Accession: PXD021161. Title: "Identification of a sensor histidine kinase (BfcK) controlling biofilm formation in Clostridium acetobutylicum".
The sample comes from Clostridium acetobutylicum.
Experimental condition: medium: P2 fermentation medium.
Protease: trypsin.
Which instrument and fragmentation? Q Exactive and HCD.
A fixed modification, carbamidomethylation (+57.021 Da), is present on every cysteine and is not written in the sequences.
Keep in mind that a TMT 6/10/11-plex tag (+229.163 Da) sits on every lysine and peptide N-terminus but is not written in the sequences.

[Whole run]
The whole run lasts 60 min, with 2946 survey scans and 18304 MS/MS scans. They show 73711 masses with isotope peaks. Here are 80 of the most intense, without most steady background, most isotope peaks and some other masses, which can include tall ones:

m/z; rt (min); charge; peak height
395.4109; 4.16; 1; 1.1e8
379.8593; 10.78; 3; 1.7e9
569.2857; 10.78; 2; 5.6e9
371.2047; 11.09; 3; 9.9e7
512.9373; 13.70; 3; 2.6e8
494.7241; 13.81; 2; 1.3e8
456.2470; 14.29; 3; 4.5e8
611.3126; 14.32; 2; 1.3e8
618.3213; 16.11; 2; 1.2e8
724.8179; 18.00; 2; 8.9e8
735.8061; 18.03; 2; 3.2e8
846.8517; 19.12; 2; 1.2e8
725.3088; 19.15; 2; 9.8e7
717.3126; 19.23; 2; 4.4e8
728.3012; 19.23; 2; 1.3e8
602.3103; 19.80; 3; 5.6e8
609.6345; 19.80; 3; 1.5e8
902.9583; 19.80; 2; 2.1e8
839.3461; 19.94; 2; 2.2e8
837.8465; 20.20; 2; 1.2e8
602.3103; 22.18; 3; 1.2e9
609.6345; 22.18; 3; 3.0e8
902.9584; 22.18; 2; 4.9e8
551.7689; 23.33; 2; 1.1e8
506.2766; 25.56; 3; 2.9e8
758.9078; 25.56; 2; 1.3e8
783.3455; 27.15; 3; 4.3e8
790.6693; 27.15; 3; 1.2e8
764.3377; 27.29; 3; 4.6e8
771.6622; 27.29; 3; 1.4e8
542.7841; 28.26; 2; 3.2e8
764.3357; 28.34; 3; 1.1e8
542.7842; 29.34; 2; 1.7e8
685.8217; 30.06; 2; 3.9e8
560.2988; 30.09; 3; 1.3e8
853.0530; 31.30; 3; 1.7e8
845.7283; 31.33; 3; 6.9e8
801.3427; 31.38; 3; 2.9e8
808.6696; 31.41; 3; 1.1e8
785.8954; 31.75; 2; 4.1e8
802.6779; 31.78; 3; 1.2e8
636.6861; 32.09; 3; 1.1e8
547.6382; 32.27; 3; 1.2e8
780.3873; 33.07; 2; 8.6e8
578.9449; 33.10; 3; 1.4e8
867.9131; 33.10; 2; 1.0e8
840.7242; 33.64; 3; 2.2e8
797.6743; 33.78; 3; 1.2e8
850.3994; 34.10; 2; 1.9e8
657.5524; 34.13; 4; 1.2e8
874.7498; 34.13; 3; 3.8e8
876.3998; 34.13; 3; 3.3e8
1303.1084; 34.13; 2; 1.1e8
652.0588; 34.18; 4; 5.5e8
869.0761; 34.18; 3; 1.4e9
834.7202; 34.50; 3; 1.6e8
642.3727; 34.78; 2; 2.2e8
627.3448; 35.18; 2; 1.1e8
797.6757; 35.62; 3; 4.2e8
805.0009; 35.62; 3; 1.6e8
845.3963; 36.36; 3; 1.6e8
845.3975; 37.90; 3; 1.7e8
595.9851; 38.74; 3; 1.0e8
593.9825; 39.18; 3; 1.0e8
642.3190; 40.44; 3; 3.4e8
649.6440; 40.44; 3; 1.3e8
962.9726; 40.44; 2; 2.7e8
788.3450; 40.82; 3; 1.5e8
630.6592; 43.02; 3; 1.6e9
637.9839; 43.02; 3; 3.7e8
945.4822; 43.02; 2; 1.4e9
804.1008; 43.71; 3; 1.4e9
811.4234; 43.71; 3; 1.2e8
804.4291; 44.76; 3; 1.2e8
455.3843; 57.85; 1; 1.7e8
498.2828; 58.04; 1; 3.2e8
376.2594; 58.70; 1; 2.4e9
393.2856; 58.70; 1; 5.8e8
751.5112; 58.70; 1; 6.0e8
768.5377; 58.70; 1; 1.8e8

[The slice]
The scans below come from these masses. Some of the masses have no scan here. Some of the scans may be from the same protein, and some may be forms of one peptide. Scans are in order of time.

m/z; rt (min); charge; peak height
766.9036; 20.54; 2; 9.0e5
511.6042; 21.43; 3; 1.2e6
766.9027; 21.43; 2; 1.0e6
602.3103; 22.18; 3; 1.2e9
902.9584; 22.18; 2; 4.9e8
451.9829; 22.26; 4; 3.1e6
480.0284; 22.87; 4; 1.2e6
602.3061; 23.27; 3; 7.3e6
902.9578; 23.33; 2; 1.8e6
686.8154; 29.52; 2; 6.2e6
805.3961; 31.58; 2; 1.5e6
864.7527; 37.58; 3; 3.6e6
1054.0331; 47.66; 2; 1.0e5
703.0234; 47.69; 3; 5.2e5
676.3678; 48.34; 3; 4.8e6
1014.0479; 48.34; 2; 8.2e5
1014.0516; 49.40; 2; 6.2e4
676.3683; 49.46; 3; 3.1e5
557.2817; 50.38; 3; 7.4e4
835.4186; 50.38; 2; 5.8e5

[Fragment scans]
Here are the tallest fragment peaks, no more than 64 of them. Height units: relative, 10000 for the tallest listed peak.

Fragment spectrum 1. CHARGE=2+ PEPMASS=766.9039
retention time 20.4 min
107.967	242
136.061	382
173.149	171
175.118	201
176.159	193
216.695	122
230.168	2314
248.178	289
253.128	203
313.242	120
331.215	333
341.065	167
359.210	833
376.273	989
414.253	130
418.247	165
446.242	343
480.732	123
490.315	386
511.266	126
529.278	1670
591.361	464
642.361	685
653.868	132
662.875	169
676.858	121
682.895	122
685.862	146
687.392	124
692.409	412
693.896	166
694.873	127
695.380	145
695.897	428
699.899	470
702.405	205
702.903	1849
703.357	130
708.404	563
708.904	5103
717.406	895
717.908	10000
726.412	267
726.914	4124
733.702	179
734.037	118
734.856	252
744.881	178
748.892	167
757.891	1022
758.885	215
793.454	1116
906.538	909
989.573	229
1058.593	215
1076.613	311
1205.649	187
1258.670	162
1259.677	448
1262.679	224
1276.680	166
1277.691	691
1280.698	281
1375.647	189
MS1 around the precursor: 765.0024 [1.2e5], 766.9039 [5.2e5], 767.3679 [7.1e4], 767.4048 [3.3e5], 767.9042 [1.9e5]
Candidate sequences:
* EST[Phospho]ITTTNK (very strong, 98%)
From: Probable serine/threonine-protein kinase CA_C1728 (CA_C1728, Q97IC2)
Peak identities:
m/z 230.168: tag ion
m/z 331.215: a1
m/z 359.210: b1
m/z 376.273: y1
m/z 418.247: a2
m/z 446.242: b2
m/z 490.315: y2
m/z 529.278: b3-H3PO4
m/z 591.361: y3
m/z 642.361: b4-H3PO4
m/z 692.409: y4
m/z 717.908: precursor-H3PO4^2+
m/z 757.891: precursor-H2O^2+
m/z 793.454: y5
m/z 906.538: y6
m/z 989.573: y7-H3PO4
m/z 1076.613: y8-H3PO4

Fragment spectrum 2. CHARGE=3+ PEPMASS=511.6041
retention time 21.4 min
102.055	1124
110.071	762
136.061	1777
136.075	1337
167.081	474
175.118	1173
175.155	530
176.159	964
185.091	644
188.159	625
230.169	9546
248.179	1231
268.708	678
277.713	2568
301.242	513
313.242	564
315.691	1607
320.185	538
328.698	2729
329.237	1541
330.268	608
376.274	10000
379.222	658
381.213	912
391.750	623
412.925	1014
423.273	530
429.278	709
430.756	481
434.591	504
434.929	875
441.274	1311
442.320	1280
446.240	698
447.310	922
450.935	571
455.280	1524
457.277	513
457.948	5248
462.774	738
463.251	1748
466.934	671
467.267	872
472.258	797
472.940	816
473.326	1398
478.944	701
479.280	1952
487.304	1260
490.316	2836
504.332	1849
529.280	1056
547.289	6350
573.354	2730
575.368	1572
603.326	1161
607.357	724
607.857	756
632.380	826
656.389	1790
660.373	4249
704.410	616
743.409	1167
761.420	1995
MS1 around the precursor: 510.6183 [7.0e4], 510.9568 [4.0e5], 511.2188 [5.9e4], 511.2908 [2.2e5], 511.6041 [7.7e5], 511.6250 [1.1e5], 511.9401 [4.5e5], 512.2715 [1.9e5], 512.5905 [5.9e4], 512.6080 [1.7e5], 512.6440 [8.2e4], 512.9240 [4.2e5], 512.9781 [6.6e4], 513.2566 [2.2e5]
The same neutral mass as scan 1, in a different charge state. A modification may sit on another residue here, which would move the fragments between the two sites. Recurring here: scan 1's b2, y1 and y2.
Candidate sequences:
* ESTITTT[Phospho]NK (strong, 90%)
* ESTITT[Phospho]TNK (very weak, 5%)
From: Probable serine/threonine-protein kinase CA_C1728 (CA_C1728, Q97IC2)
Peak identities (first sequence):
m/z 102.055: imm E
m/z 230.169: tag ion
m/z 376.274: y1
m/z 446.240: b2
m/z 478.944: precursor-H3PO4^3+
m/z 490.316: y2
m/z 529.280: b3-H2O
m/z 547.289: b3
m/z 573.354: y3-H3PO4
m/z 632.380: a4
m/z 660.373: b4
m/z 743.409: b5-H2O
m/z 761.420: b5

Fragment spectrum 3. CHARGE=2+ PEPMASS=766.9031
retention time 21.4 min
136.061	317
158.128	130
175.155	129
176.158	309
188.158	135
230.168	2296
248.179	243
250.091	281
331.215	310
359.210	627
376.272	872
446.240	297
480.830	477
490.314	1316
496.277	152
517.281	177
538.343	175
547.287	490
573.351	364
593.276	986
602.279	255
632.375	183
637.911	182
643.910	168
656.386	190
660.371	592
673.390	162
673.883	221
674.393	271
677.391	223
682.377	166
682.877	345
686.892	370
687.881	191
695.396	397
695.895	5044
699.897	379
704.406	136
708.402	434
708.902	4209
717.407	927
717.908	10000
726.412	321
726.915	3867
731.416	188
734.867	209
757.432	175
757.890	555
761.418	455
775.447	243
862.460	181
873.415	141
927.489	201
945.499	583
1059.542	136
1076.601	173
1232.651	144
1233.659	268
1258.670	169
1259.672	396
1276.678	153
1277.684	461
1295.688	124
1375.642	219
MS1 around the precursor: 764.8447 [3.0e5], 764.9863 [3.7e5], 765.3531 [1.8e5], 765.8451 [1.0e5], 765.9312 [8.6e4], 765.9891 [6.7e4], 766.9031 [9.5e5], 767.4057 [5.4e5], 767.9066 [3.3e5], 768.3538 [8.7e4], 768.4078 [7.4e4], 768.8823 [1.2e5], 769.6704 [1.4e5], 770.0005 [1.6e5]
Same neutral mass as scan 2, at another charge and at about the same time. Recurring here: scan 2's b2, b3, b4, b5, y1 and y2.
Candidate sequences:
* ESTITTT[Phospho]NK (very strong, 98%)
From: Probable serine/threonine-protein kinase CA_C1728 (CA_C1728, Q97IC2)
Peak identities:
m/z 230.168: tag ion
m/z 331.215: a1
m/z 359.210: b1
m/z 376.272: y1
m/z 446.240: b2
m/z 490.314: y2
m/z 547.287: b3
m/z 573.351: y3-H3PO4
m/z 632.375: a4
m/z 660.371: b4
m/z 674.393: y4-H3PO4
m/z 717.908: precursor-H3PO4^2+
m/z 757.890: precursor-H2O^2+
m/z 761.418: b5
m/z 775.447: y5-H3PO4
m/z 862.460: b6
m/z 873.415: y5
m/z 945.499: b7-H3PO4
m/z 1059.542: b8-H3PO4
m/z 1076.601: y8-H3PO4

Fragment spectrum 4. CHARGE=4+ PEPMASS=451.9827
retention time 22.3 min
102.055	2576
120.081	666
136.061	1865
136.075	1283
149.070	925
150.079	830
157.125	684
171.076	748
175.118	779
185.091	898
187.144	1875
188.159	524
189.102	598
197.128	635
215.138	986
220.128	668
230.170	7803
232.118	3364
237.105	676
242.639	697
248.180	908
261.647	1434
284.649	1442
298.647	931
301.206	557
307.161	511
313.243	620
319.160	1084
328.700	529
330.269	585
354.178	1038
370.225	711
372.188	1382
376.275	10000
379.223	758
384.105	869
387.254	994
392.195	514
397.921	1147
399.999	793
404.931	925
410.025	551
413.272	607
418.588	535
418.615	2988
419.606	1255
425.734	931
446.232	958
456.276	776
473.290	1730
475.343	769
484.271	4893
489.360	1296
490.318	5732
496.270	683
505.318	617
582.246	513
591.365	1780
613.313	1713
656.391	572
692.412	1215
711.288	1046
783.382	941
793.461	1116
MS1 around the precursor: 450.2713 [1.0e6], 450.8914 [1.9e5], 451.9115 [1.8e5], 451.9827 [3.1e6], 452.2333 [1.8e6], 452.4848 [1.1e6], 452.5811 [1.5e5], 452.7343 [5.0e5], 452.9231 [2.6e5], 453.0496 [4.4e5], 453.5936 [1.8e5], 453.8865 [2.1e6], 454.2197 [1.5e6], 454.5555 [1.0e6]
Against scan 1, this peptide measures about 272.11 Da heavier. Recurring here: that scan's y1, y2, y3, y4 and y5.
Candidate sequences:
* AS[Phospho]NESTITTTNK (very strong, 99%)
From: Probable serine/threonine-protein kinase CA_C1728 (CA_C1728, Q97IC2)
Peak identities:
m/z 102.055: imm E
m/z 230.170: tag ion
m/z 301.206: b1
m/z 370.225: b2-H3PO4
m/z 376.275: y1
m/z 473.290: y2-NH3
m/z 484.271: b3-H3PO4
m/z 490.318: y2
m/z 582.246: b3
m/z 591.365: y3
m/z 613.313: b4-H3PO4
m/z 692.412: y4
m/z 711.288: b4
m/z 793.461: y5

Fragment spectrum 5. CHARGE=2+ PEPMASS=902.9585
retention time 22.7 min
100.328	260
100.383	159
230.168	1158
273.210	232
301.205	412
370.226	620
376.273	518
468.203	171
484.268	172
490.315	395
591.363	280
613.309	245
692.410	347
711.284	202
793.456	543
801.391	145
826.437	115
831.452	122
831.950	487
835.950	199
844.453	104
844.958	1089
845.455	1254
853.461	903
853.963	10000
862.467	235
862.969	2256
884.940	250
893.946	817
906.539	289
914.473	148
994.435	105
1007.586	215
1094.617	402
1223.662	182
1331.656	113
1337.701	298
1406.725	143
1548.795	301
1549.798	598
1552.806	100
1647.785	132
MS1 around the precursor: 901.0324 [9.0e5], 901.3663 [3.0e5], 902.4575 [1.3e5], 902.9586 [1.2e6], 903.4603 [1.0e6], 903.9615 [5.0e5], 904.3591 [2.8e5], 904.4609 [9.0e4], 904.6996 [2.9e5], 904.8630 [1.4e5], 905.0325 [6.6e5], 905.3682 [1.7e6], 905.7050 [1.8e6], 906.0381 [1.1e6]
Same neutral mass as scan 4, in a different charge state and at about the same time. Shared peaks include that scan's b1, b4, y1, y2, y3, y4 and y5.
Candidate sequences:
* AS[Phospho]NESTITTTNK (very strong, 99%)
From: Probable serine/threonine-protein kinase CA_C1728 (CA_C1728, Q97IC2)
Peak identities:
m/z 230.168: tag ion
m/z 273.210: a1
m/z 301.205: b1
m/z 370.226: b2-H3PO4
m/z 376.273: y1
m/z 468.203: b2
m/z 484.268: b3-H3PO4
m/z 490.315: y2
m/z 591.363: y3
m/z 613.309: b4-H3PO4
m/z 692.410: y4
m/z 711.284: b4
m/z 793.456: y5
m/z 801.391: b6-H3PO4
m/z 853.963: precursor-H3PO4^2+
m/z 893.946: precursor-H2O^2+
m/z 906.539: y6
m/z 914.473: b7-H3PO4
m/z 994.435: b7-H2O
m/z 1007.586: y7
m/z 1094.617: y8
m/z 1223.662: y9
m/z 1331.656: b11-H3PO4
m/z 1337.701: y10
m/z 1406.725: y11-H3PO4

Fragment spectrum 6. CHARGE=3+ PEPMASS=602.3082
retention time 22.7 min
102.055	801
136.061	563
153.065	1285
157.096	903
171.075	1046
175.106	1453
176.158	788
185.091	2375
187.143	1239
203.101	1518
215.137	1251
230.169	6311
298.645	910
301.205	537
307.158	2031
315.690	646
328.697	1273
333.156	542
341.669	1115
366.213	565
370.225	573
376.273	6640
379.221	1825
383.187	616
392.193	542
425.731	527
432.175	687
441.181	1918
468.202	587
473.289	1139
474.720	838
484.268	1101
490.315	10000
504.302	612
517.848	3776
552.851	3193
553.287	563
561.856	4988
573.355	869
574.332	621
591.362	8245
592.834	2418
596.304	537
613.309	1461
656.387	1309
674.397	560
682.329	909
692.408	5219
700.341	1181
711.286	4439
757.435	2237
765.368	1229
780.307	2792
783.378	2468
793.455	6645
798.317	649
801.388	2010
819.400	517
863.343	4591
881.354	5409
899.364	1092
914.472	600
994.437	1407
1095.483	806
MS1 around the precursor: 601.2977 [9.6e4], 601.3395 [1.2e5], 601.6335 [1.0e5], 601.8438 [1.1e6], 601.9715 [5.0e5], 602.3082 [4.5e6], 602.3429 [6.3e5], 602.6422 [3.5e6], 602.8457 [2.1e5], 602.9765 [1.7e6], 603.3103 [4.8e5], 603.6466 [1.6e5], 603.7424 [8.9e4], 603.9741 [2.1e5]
Same neutral mass as scan 5, at another charge and at about the same time. The peaks in common include scan 5's b1, b2, b4, y1, y2, y3, y4 and y5.
Candidate sequences:
* AS[Phospho]NESTITTTNK (very strong, 99%)
From: Probable serine/threonine-protein kinase CA_C1728 (CA_C1728, Q97IC2)
Peak identities:
m/z 102.055: imm E
m/z 175.106: int(TT-CO)
m/z 185.091: int(TT-H2O)
m/z 187.143: int(TI-CO)
m/z 203.101: int(TT)
m/z 215.137: int(TI)
m/z 230.169: tag ion
m/z 301.205: b1
m/z 370.225: b2-H3PO4
m/z 376.273: y1
m/z 468.202: b2
m/z 473.289: y2-NH3
m/z 484.268: b3-H3PO4
m/z 490.315: y2
m/z 504.302: y7^2+
m/z 573.355: y3-H2O
m/z 574.332: y3-NH3
m/z 591.362: y3
m/z 596.304: precursor-H2O^3+
m/z 613.309: b4-H3PO4
m/z 674.397: y4-H2O
m/z 692.408: y4
m/z 700.341: b5-H3PO4
m/z 711.286: b4
m/z 780.307: b5-H2O
m/z 793.455: y5
m/z 798.317: b5
m/z 801.388: b6-H3PO4
m/z 881.354: b6-H2O
m/z 899.364: b6
m/z 914.472: b7-H3PO4
m/z 994.437: b7-H2O
m/z 1095.483: b8-H2O

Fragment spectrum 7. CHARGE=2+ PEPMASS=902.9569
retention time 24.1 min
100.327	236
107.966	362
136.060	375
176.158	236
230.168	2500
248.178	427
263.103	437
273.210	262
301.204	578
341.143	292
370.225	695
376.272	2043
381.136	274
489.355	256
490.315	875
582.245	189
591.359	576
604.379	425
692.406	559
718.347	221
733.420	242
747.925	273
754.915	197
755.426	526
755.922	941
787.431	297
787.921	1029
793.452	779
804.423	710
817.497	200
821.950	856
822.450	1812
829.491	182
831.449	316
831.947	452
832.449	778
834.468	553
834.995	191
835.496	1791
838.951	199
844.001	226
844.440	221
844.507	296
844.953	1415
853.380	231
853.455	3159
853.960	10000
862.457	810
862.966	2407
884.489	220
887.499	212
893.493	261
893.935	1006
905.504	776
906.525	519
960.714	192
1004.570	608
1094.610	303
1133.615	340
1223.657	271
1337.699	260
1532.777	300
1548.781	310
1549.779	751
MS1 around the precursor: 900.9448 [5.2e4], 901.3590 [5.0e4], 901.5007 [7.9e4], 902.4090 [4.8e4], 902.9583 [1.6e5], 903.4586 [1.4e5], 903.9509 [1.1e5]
Same neutral mass as scan 4, in a different charge state, but 2 min later. Recurring here: scan 4's b1, b3, y1, y2, y3, y4 and y5.
Candidate sequences:
* AS[Phospho]NESTITTTNK (very strong, 99%)
From: Probable serine/threonine-protein kinase CA_C1728 (CA_C1728, Q97IC2)
Peak identities:
m/z 230.168: tag ion
m/z 273.210: a1
m/z 301.204: b1
m/z 370.225: b2-H3PO4
m/z 376.272: y1
m/z 490.315: y2
m/z 582.245: b3
m/z 591.359: y3
m/z 692.406: y4
m/z 793.452: y5
m/z 853.960: precursor-H3PO4^2+
m/z 893.935: precursor-H2O^2+
m/z 1094.610: y8
m/z 1223.657: y9
m/z 1337.699: y10

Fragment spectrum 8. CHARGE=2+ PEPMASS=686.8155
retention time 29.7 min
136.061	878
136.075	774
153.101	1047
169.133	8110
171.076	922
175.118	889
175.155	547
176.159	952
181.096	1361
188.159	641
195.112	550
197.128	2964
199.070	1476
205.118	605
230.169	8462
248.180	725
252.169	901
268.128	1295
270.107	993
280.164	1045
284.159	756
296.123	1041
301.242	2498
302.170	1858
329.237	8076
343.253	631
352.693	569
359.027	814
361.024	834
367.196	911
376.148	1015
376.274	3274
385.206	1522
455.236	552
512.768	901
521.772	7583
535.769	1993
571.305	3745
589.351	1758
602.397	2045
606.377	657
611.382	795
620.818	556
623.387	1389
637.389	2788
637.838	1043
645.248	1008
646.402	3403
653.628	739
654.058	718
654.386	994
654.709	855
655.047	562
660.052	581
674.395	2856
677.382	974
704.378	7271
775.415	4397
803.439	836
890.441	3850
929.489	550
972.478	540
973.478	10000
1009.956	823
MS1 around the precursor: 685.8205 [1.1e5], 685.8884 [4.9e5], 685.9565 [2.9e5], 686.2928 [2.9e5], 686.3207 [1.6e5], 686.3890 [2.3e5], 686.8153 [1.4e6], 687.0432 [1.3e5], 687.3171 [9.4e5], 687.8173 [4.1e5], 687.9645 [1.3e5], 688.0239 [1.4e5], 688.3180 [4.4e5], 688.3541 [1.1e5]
Candidate sequences:
* VPYDADT[Phospho]PVS (very strong, 99%)
From: Probable serine/threonine-protein kinase CA_C1728 (CA_C1728, Q97IC2)
Peak identities:
m/z 136.075: imm Y
m/z 205.118: y2
m/z 230.169: tag ion
m/z 284.159: y3-H2O
m/z 301.242: a1
m/z 302.170: y3
m/z 329.237: b1
m/z 376.148: int(PYD)
m/z 385.206: y4-H3PO4
m/z 589.351: b3
m/z 704.378: b4
m/z 775.415: b5
m/z 890.441: b6
m/z 973.478: b7-H3PO4

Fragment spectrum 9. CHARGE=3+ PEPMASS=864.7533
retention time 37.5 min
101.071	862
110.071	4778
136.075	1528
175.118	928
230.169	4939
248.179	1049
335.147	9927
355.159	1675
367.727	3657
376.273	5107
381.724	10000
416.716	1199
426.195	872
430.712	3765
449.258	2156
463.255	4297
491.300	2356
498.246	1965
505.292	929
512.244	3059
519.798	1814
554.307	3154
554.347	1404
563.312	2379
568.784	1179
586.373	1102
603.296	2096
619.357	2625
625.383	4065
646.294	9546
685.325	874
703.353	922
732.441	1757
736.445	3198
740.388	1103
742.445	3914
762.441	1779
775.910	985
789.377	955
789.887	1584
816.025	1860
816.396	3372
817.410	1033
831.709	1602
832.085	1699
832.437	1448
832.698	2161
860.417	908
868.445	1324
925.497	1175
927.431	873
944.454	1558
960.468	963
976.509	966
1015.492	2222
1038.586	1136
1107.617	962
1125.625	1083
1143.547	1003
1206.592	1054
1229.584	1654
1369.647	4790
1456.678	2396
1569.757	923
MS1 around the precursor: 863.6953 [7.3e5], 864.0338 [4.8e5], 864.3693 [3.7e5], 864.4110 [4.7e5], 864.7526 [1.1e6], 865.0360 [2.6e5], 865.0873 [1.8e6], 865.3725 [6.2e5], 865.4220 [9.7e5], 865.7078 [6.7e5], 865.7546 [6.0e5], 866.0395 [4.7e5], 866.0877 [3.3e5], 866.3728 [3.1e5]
Candidate sequences:
* VVGS[Phospho]AHYLSPEQAQGIPVDCR (very strong, 99%)
From: Probable serine/threonine-protein kinase CA_C1728 (CA_C1728, Q97IC2)
Peak identities:
m/z 101.071: imm Q
m/z 110.071: imm H
m/z 136.075: imm Y
m/z 175.118: y1
m/z 230.169: tag ion
m/z 335.147: y2
m/z 355.159: int(PEQ)
m/z 381.724: b6-H3PO4^2+
m/z 426.195: int(PEQA)
m/z 430.712: b6^2+
m/z 463.255: b7-H3PO4^2+
m/z 512.244: b7^2+
m/z 519.798: b8-H3PO4^2+
m/z 554.347: b4-H3PO4
m/z 563.312: b9-H3PO4^2+
m/z 568.784: b8^2+
m/z 603.296: b9-H2O^2+
m/z 625.383: b5-H3PO4
m/z 646.294: y5
m/z 685.325: y12^2+
m/z 740.388: b12-H3PO4^2+
m/z 762.441: b6-H3PO4
m/z 775.910: b13-H3PO4^2+
m/z 789.377: b12^2+
m/z 816.396: y7
m/z 832.085: precursor-H3PO4^3+
m/z 860.417: b6
m/z 868.445: b15-H3PO4^2+
m/z 925.497: b7-H3PO4
m/z 927.431: y8-NH3
m/z 944.454: y8
m/z 1015.492: y9
m/z 1038.586: b8-H3PO4
m/z 1125.625: b9-H3PO4
m/z 1143.547: y10
m/z 1369.647: y12
m/z 1456.678: y13
m/z 1569.757: y14

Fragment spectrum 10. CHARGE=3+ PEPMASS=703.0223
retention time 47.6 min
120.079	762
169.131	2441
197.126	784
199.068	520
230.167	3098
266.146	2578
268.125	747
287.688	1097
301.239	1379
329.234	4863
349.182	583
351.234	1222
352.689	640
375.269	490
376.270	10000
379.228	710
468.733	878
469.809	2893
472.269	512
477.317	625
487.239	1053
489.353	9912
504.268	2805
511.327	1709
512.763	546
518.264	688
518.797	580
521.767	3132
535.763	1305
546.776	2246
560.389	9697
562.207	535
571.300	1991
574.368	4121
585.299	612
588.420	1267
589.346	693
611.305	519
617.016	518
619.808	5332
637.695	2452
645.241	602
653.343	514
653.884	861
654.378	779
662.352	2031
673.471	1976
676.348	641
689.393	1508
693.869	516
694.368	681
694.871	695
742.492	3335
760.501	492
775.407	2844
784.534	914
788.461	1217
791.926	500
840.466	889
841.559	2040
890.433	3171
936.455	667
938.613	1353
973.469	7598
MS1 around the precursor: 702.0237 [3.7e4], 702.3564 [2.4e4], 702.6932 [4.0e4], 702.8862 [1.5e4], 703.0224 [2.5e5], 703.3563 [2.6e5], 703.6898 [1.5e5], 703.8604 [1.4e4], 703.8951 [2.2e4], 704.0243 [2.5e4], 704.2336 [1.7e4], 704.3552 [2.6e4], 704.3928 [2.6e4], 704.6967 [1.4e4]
Against scan 8, the neutral mass is about 734.43 Da heavier. The peaks in common include that scan's b1, b3, b5 and b6.
Candidate sequences:
* VPYDADT[Phospho]PVS[Phospho]IALK (very strong, 99%)
From: Probable serine/threonine-protein kinase CA_C1728 (CA_C1728, Q97IC2)
Peak identities:
m/z 169.131: int(PV-CO)
m/z 197.126: int(PV)
m/z 230.167: tag ion
m/z 301.239: a1
m/z 329.234: b1
m/z 376.270: y1
m/z 469.809: y7-H3PO4^2+
m/z 489.353: y2
m/z 518.797: y7^2+
m/z 560.389: y3
m/z 562.207: int(PYDAD)
m/z 589.346: b3
m/z 653.343: y10-H3PO4^2+
m/z 673.471: y4
m/z 742.492: y5-H3PO4
m/z 775.407: b5
m/z 840.466: y5
m/z 841.559: y6-H3PO4
m/z 890.433: b6
m/z 938.613: y7-H3PO4
m/z 973.469: b7-H3PO4

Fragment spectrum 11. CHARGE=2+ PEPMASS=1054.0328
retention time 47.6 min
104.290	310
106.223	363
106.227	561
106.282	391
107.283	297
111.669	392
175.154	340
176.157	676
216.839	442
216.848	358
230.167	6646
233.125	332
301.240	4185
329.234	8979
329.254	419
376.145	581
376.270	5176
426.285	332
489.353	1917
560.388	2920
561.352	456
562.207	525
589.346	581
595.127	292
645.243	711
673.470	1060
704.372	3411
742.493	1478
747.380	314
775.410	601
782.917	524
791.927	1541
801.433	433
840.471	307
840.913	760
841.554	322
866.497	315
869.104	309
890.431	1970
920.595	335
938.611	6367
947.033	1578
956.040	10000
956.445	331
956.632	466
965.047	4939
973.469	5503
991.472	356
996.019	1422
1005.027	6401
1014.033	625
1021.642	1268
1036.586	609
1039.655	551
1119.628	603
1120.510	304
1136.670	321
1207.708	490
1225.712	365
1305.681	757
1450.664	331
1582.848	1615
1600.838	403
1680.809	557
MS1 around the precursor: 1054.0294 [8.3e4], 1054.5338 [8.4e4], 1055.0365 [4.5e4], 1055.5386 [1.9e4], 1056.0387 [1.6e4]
Same neutral mass as scan 10, at another charge and at about the same time. Recurring here: that scan's b3, b5, b6, y1, y2, y3, y4 and y5.
Candidate sequences:
* VPYDADT[Phospho]PVS[Phospho]IALK (very strong, 99%)
From: Probable serine/threonine-protein kinase CA_C1728 (CA_C1728, Q97IC2)
Peak identities:
m/z 230.167: tag ion
m/z 301.240: a1
m/z 329.234: b1
m/z 376.145: int(PYD)
m/z 376.270: y1
m/z 426.285: b2
m/z 489.353: y2
m/z 560.388: y3
m/z 561.352: a3
m/z 562.207: int(PYDAD)
m/z 589.346: b3
m/z 673.470: y4
m/z 704.372: b4
m/z 742.493: y5-H3PO4
m/z 775.410: b5
m/z 840.471: y5
m/z 840.913: y13-H3PO4^2+
m/z 841.554: y6-H3PO4
m/z 890.431: b6
m/z 938.611: y7-H3PO4
m/z 973.469: b7-H3PO4
m/z 1005.027: precursor-H3PO4^2+
m/z 1036.586: y7
m/z 1119.628: y8-H3PO4
m/z 1305.681: y10-H3PO4
m/z 1680.809: y13-H3PO4

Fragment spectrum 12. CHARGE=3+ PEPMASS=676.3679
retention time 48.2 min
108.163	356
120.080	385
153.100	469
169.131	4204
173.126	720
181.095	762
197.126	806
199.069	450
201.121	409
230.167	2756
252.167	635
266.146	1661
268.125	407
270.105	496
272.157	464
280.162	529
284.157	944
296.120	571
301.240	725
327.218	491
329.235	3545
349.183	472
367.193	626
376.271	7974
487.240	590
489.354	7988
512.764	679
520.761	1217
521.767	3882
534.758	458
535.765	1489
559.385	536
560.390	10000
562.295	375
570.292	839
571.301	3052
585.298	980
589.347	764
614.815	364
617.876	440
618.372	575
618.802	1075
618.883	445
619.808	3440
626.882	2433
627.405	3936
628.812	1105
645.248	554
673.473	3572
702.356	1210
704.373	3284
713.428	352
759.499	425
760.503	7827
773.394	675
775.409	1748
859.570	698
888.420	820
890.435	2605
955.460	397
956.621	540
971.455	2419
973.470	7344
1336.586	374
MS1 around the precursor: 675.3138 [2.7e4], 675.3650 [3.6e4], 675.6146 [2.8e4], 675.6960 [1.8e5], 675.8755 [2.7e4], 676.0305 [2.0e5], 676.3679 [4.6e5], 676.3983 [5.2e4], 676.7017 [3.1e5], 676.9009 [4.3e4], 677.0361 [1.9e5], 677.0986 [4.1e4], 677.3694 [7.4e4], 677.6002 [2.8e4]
Relative to scan 10, this peptide measures about 79.96 Da lighter. The peaks in common include scan 10's b1, b3, b5, b6, y1, y2, y3 and y4. Shifted by that mass: that scan's y5 to 760.503.
Candidate sequences:
* VPYDADT[Phospho]PVSIALK (very strong, 99%)
From: Probable serine/threonine-protein kinase CA_C1728 (CA_C1728, Q97IC2)
Peak identities:
m/z 169.131: int(PV-CO)
m/z 173.126: int(SI-CO)
m/z 197.126: int(PV)
m/z 201.121: int(SI)
m/z 230.167: tag ion
m/z 266.146: int(PVS-H2O)
m/z 272.157: int(SIA)
m/z 284.157: int(PVS)
m/z 301.240: a1
m/z 329.235: b1
m/z 376.271: y1
m/z 489.354: y2
m/z 560.390: y3
m/z 589.347: b3
m/z 673.473: y4
m/z 704.373: b4
m/z 760.503: y5
m/z 775.409: b5
m/z 859.570: y6
m/z 890.435: b6
m/z 956.621: y7
m/z 973.470: b7-H3PO4
m/z 1336.586: b10-H2O

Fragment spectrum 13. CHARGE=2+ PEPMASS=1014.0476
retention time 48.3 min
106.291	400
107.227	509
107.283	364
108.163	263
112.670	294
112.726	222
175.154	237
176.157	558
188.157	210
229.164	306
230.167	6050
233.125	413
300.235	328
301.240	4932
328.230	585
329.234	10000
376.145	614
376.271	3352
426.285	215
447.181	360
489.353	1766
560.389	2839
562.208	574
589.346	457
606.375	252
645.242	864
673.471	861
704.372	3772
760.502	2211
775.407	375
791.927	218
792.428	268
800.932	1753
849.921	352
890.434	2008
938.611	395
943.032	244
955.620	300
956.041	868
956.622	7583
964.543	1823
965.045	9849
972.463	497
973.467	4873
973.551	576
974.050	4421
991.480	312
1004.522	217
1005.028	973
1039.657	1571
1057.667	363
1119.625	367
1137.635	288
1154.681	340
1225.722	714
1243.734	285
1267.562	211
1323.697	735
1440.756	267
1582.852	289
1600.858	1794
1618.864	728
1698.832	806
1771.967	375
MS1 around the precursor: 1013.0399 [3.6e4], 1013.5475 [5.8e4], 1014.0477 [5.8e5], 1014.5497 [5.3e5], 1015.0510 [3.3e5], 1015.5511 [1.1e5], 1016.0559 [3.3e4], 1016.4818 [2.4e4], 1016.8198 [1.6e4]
The same neutral mass as scan 12, in a different charge state and at about the same time. Recurring here: that scan's b5, b6, y1, y2, y3, y4, y5 and y7.
Candidate sequences:
* VPYDADT[Phospho]PVSIALK (very strong, 99%)
From: Probable serine/threonine-protein kinase CA_C1728 (CA_C1728, Q97IC2)
Peak identities:
m/z 230.167: tag ion
m/z 301.240: a1
m/z 329.234: b1
m/z 376.145: int(PYD)
m/z 376.271: y1
m/z 426.285: b2
m/z 447.181: int(PYDA)
m/z 489.353: y2
m/z 560.389: y3
m/z 562.208: int(PYDAD)
m/z 589.346: b3
m/z 673.471: y4
m/z 704.372: b4
m/z 760.502: y5
m/z 775.407: b5
m/z 800.932: y13-H3PO4^2+
m/z 849.921: y13^2+
m/z 890.434: b6
m/z 938.611: y7-H2O
m/z 956.622: y7
m/z 965.045: precursor-H3PO4^2+
m/z 973.467: b7-H3PO4
m/z 1005.028: precursor-H2O^2+
m/z 1039.657: y8-H3PO4
m/z 1119.625: y8-H2O
m/z 1137.635: y8
m/z 1154.681: y9-H3PO4
m/z 1225.722: y10-H3PO4
m/z 1267.562: b9
m/z 1323.697: y10
m/z 1600.858: y13-H3PO4
m/z 1698.832: y13

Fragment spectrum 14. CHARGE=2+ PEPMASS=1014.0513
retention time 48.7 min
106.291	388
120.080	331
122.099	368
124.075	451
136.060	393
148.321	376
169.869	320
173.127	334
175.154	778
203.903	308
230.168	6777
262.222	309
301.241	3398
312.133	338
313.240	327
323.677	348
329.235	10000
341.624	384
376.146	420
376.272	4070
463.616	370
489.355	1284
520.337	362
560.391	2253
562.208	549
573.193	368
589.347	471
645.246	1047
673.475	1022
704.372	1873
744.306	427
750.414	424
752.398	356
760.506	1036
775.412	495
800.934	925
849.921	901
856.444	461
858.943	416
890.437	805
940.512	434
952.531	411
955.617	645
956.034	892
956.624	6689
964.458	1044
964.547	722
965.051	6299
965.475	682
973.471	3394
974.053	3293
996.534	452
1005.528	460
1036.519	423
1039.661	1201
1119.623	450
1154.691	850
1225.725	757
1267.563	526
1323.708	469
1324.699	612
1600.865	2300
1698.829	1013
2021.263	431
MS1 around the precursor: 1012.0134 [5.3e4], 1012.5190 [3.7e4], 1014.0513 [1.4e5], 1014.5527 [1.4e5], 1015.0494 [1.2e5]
The same neutral mass as scan 12, in a different charge state. Shared peaks include scan 12's b5, b6, y1, y2, y3, y4, y5 and y7.
Candidate sequences:
* VPYDADT[Phospho]PVSIALK (very strong, 99%)
From: Probable serine/threonine-protein kinase CA_C1728 (CA_C1728, Q97IC2)
Peak identities:
m/z 230.168: tag ion
m/z 301.241: a1
m/z 329.235: b1
m/z 376.146: int(PYD)
m/z 376.272: y1
m/z 489.355: y2
m/z 520.337: y8-H3PO4^2+
m/z 560.391: y3
m/z 562.208: int(PYDAD)
m/z 589.347: b3
m/z 673.475: y4
m/z 704.372: b4
m/z 760.506: y5
m/z 775.412: b5
m/z 800.934: y13-H3PO4^2+
m/z 849.921: y13^2+
m/z 890.437: b6
m/z 956.624: y7
m/z 965.051: precursor-H3PO4^2+
m/z 973.471: b7-H3PO4
m/z 1005.528: precursor-NH3^2+
m/z 1039.661: y8-H3PO4
m/z 1119.623: y8-H2O
m/z 1154.691: y9-H3PO4
m/z 1225.725: y10-H3PO4
m/z 1267.563: b9
m/z 1323.708: y10
m/z 1600.865: y13-H3PO4
m/z 1698.829: y13

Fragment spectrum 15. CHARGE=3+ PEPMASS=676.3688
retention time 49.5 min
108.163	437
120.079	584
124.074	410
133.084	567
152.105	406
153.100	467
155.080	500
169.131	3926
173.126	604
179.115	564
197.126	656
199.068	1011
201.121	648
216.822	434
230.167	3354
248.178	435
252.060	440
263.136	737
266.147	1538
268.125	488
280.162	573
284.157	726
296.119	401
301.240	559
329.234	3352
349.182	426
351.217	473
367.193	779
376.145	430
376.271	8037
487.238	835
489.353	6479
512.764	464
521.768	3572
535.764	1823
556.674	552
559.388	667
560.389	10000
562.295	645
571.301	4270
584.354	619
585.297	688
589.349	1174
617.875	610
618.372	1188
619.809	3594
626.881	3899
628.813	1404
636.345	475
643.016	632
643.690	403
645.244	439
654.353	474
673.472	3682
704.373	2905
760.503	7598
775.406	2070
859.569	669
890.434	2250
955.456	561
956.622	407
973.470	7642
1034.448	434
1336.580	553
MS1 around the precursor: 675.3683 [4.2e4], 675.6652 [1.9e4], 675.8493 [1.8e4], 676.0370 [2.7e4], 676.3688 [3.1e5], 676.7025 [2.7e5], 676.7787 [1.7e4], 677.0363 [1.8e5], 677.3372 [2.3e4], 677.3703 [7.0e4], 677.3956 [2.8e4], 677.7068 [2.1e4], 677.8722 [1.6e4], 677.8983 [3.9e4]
Same precursor as scan 12. Shared peaks include that scan's b6, y1, y2, y3, y4, y5, y6 and y7.
Candidate sequences:
* VPYDADT[Phospho]PVSIALK (very strong, 99%)
From: Probable serine/threonine-protein kinase CA_C1728 (CA_C1728, Q97IC2)
Peak identities:
m/z 169.131: int(PV-CO)
m/z 173.126: int(SI-CO)
m/z 197.126: int(PV)
m/z 201.121: int(SI)
m/z 230.167: tag ion
m/z 266.147: int(PVS-H2O)
m/z 284.157: int(PVS)
m/z 301.240: a1
m/z 329.234: b1
m/z 376.145: int(PYD)
m/z 376.271: y1
m/z 489.353: y2
m/z 560.389: y3
m/z 589.349: b3
m/z 673.472: y4
m/z 704.373: b4
m/z 760.503: y5
m/z 775.406: b5
m/z 859.569: y6
m/z 890.434: b6
m/z 956.622: y7
m/z 973.470: b7-H3PO4
m/z 1336.580: b10-H2O

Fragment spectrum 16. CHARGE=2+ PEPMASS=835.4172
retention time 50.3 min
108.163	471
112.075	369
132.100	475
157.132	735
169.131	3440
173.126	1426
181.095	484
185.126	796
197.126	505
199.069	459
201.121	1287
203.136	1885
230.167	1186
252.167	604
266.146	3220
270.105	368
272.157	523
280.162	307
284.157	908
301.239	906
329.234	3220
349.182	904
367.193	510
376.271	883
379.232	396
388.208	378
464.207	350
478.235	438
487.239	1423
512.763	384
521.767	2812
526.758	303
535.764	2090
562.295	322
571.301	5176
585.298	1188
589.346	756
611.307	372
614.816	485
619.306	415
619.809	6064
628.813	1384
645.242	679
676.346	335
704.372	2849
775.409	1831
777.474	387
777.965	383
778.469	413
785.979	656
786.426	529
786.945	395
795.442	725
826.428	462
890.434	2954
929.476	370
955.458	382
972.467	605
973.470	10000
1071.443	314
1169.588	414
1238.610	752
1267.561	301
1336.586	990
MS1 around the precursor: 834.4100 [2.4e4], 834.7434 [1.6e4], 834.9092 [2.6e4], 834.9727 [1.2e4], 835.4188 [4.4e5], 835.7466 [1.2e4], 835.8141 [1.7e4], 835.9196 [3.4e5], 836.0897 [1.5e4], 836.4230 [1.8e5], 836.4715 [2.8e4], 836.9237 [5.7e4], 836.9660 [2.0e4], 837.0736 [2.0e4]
Relative to scan 8, the neutral mass is about 297.20 Da heavier. The peaks in common include that scan's b1, b3, b4, b5 and b6.
Candidate sequences:
* VPYDADT[Phospho]PVSIAL (very strong, 99%)
From: Probable serine/threonine-protein kinase CA_C1728 (CA_C1728, Q97IC2)
Peak identities:
m/z 132.100: y1
m/z 185.126: y2-H2O
m/z 203.136: y2
m/z 230.167: tag ion
m/z 266.146: int(PVS-H2O)
m/z 272.157: int(SIA)
m/z 284.157: int(PVS)
m/z 301.239: a1
m/z 329.234: b1
m/z 589.346: b3
m/z 704.372: b4
m/z 775.409: b5
m/z 786.426: precursor-H3PO4^2+
m/z 890.434: b6
m/z 973.470: b7-H3PO4
m/z 1071.443: b7
m/z 1169.588: b9-H3PO4
m/z 1267.561: b9
m/z 1336.586: b10-H2O

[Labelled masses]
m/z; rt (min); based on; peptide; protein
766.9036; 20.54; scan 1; EST[Phospho]ITTTNK; CA_C1728
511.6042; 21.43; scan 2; ESTITTT[Phospho]NK (site uncertain); CA_C1728
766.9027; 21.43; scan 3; ESTITTT[Phospho]NK; CA_C1728
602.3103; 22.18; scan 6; AS[Phospho]NESTITTTNK; CA_C1728
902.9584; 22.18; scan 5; AS[Phospho]NESTITTTNK; CA_C1728
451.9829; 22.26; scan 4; AS[Phospho]NESTITTTNK; CA_C1728
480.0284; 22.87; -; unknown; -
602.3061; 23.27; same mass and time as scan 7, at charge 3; AS[Phospho]NESTITTTNK; CA_C1728
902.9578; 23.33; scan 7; AS[Phospho]NESTITTTNK; CA_C1728
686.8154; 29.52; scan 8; VPYDADT[Phospho]PVS; CA_C1728
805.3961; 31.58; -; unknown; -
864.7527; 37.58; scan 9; VVGS[Phospho]AHYLSPEQAQGIPVDCR; CA_C1728
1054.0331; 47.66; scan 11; VPYDADT[Phospho]PVS[Phospho]IALK; CA_C1728
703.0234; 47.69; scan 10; VPYDADT[Phospho]PVS[Phospho]IALK; CA_C1728
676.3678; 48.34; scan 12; VPYDADT[Phospho]PVSIALK; CA_C1728
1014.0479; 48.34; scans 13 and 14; VPYDADT[Phospho]PVSIALK; CA_C1728
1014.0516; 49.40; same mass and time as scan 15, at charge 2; VPYDADT[Phospho]PVSIALK; CA_C1728
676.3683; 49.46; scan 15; VPYDADT[Phospho]PVSIALK; CA_C1728
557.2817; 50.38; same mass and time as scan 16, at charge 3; VPYDADT[Phospho]PVSIAL; CA_C1728
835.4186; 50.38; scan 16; VPYDADT[Phospho]PVSIAL; CA_C1728

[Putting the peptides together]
- Scans 1, 2, 3, 4, 5, 6, 7, 8, 9, 10, 11, 12, 13, 14, 15 and 16: 6 peptides of Probable serine/threonine-protein kinase CA_C1728 (CA_C1728, Q97IC2). These scans cover residues 157-189 and 207-220 of its 657 residues.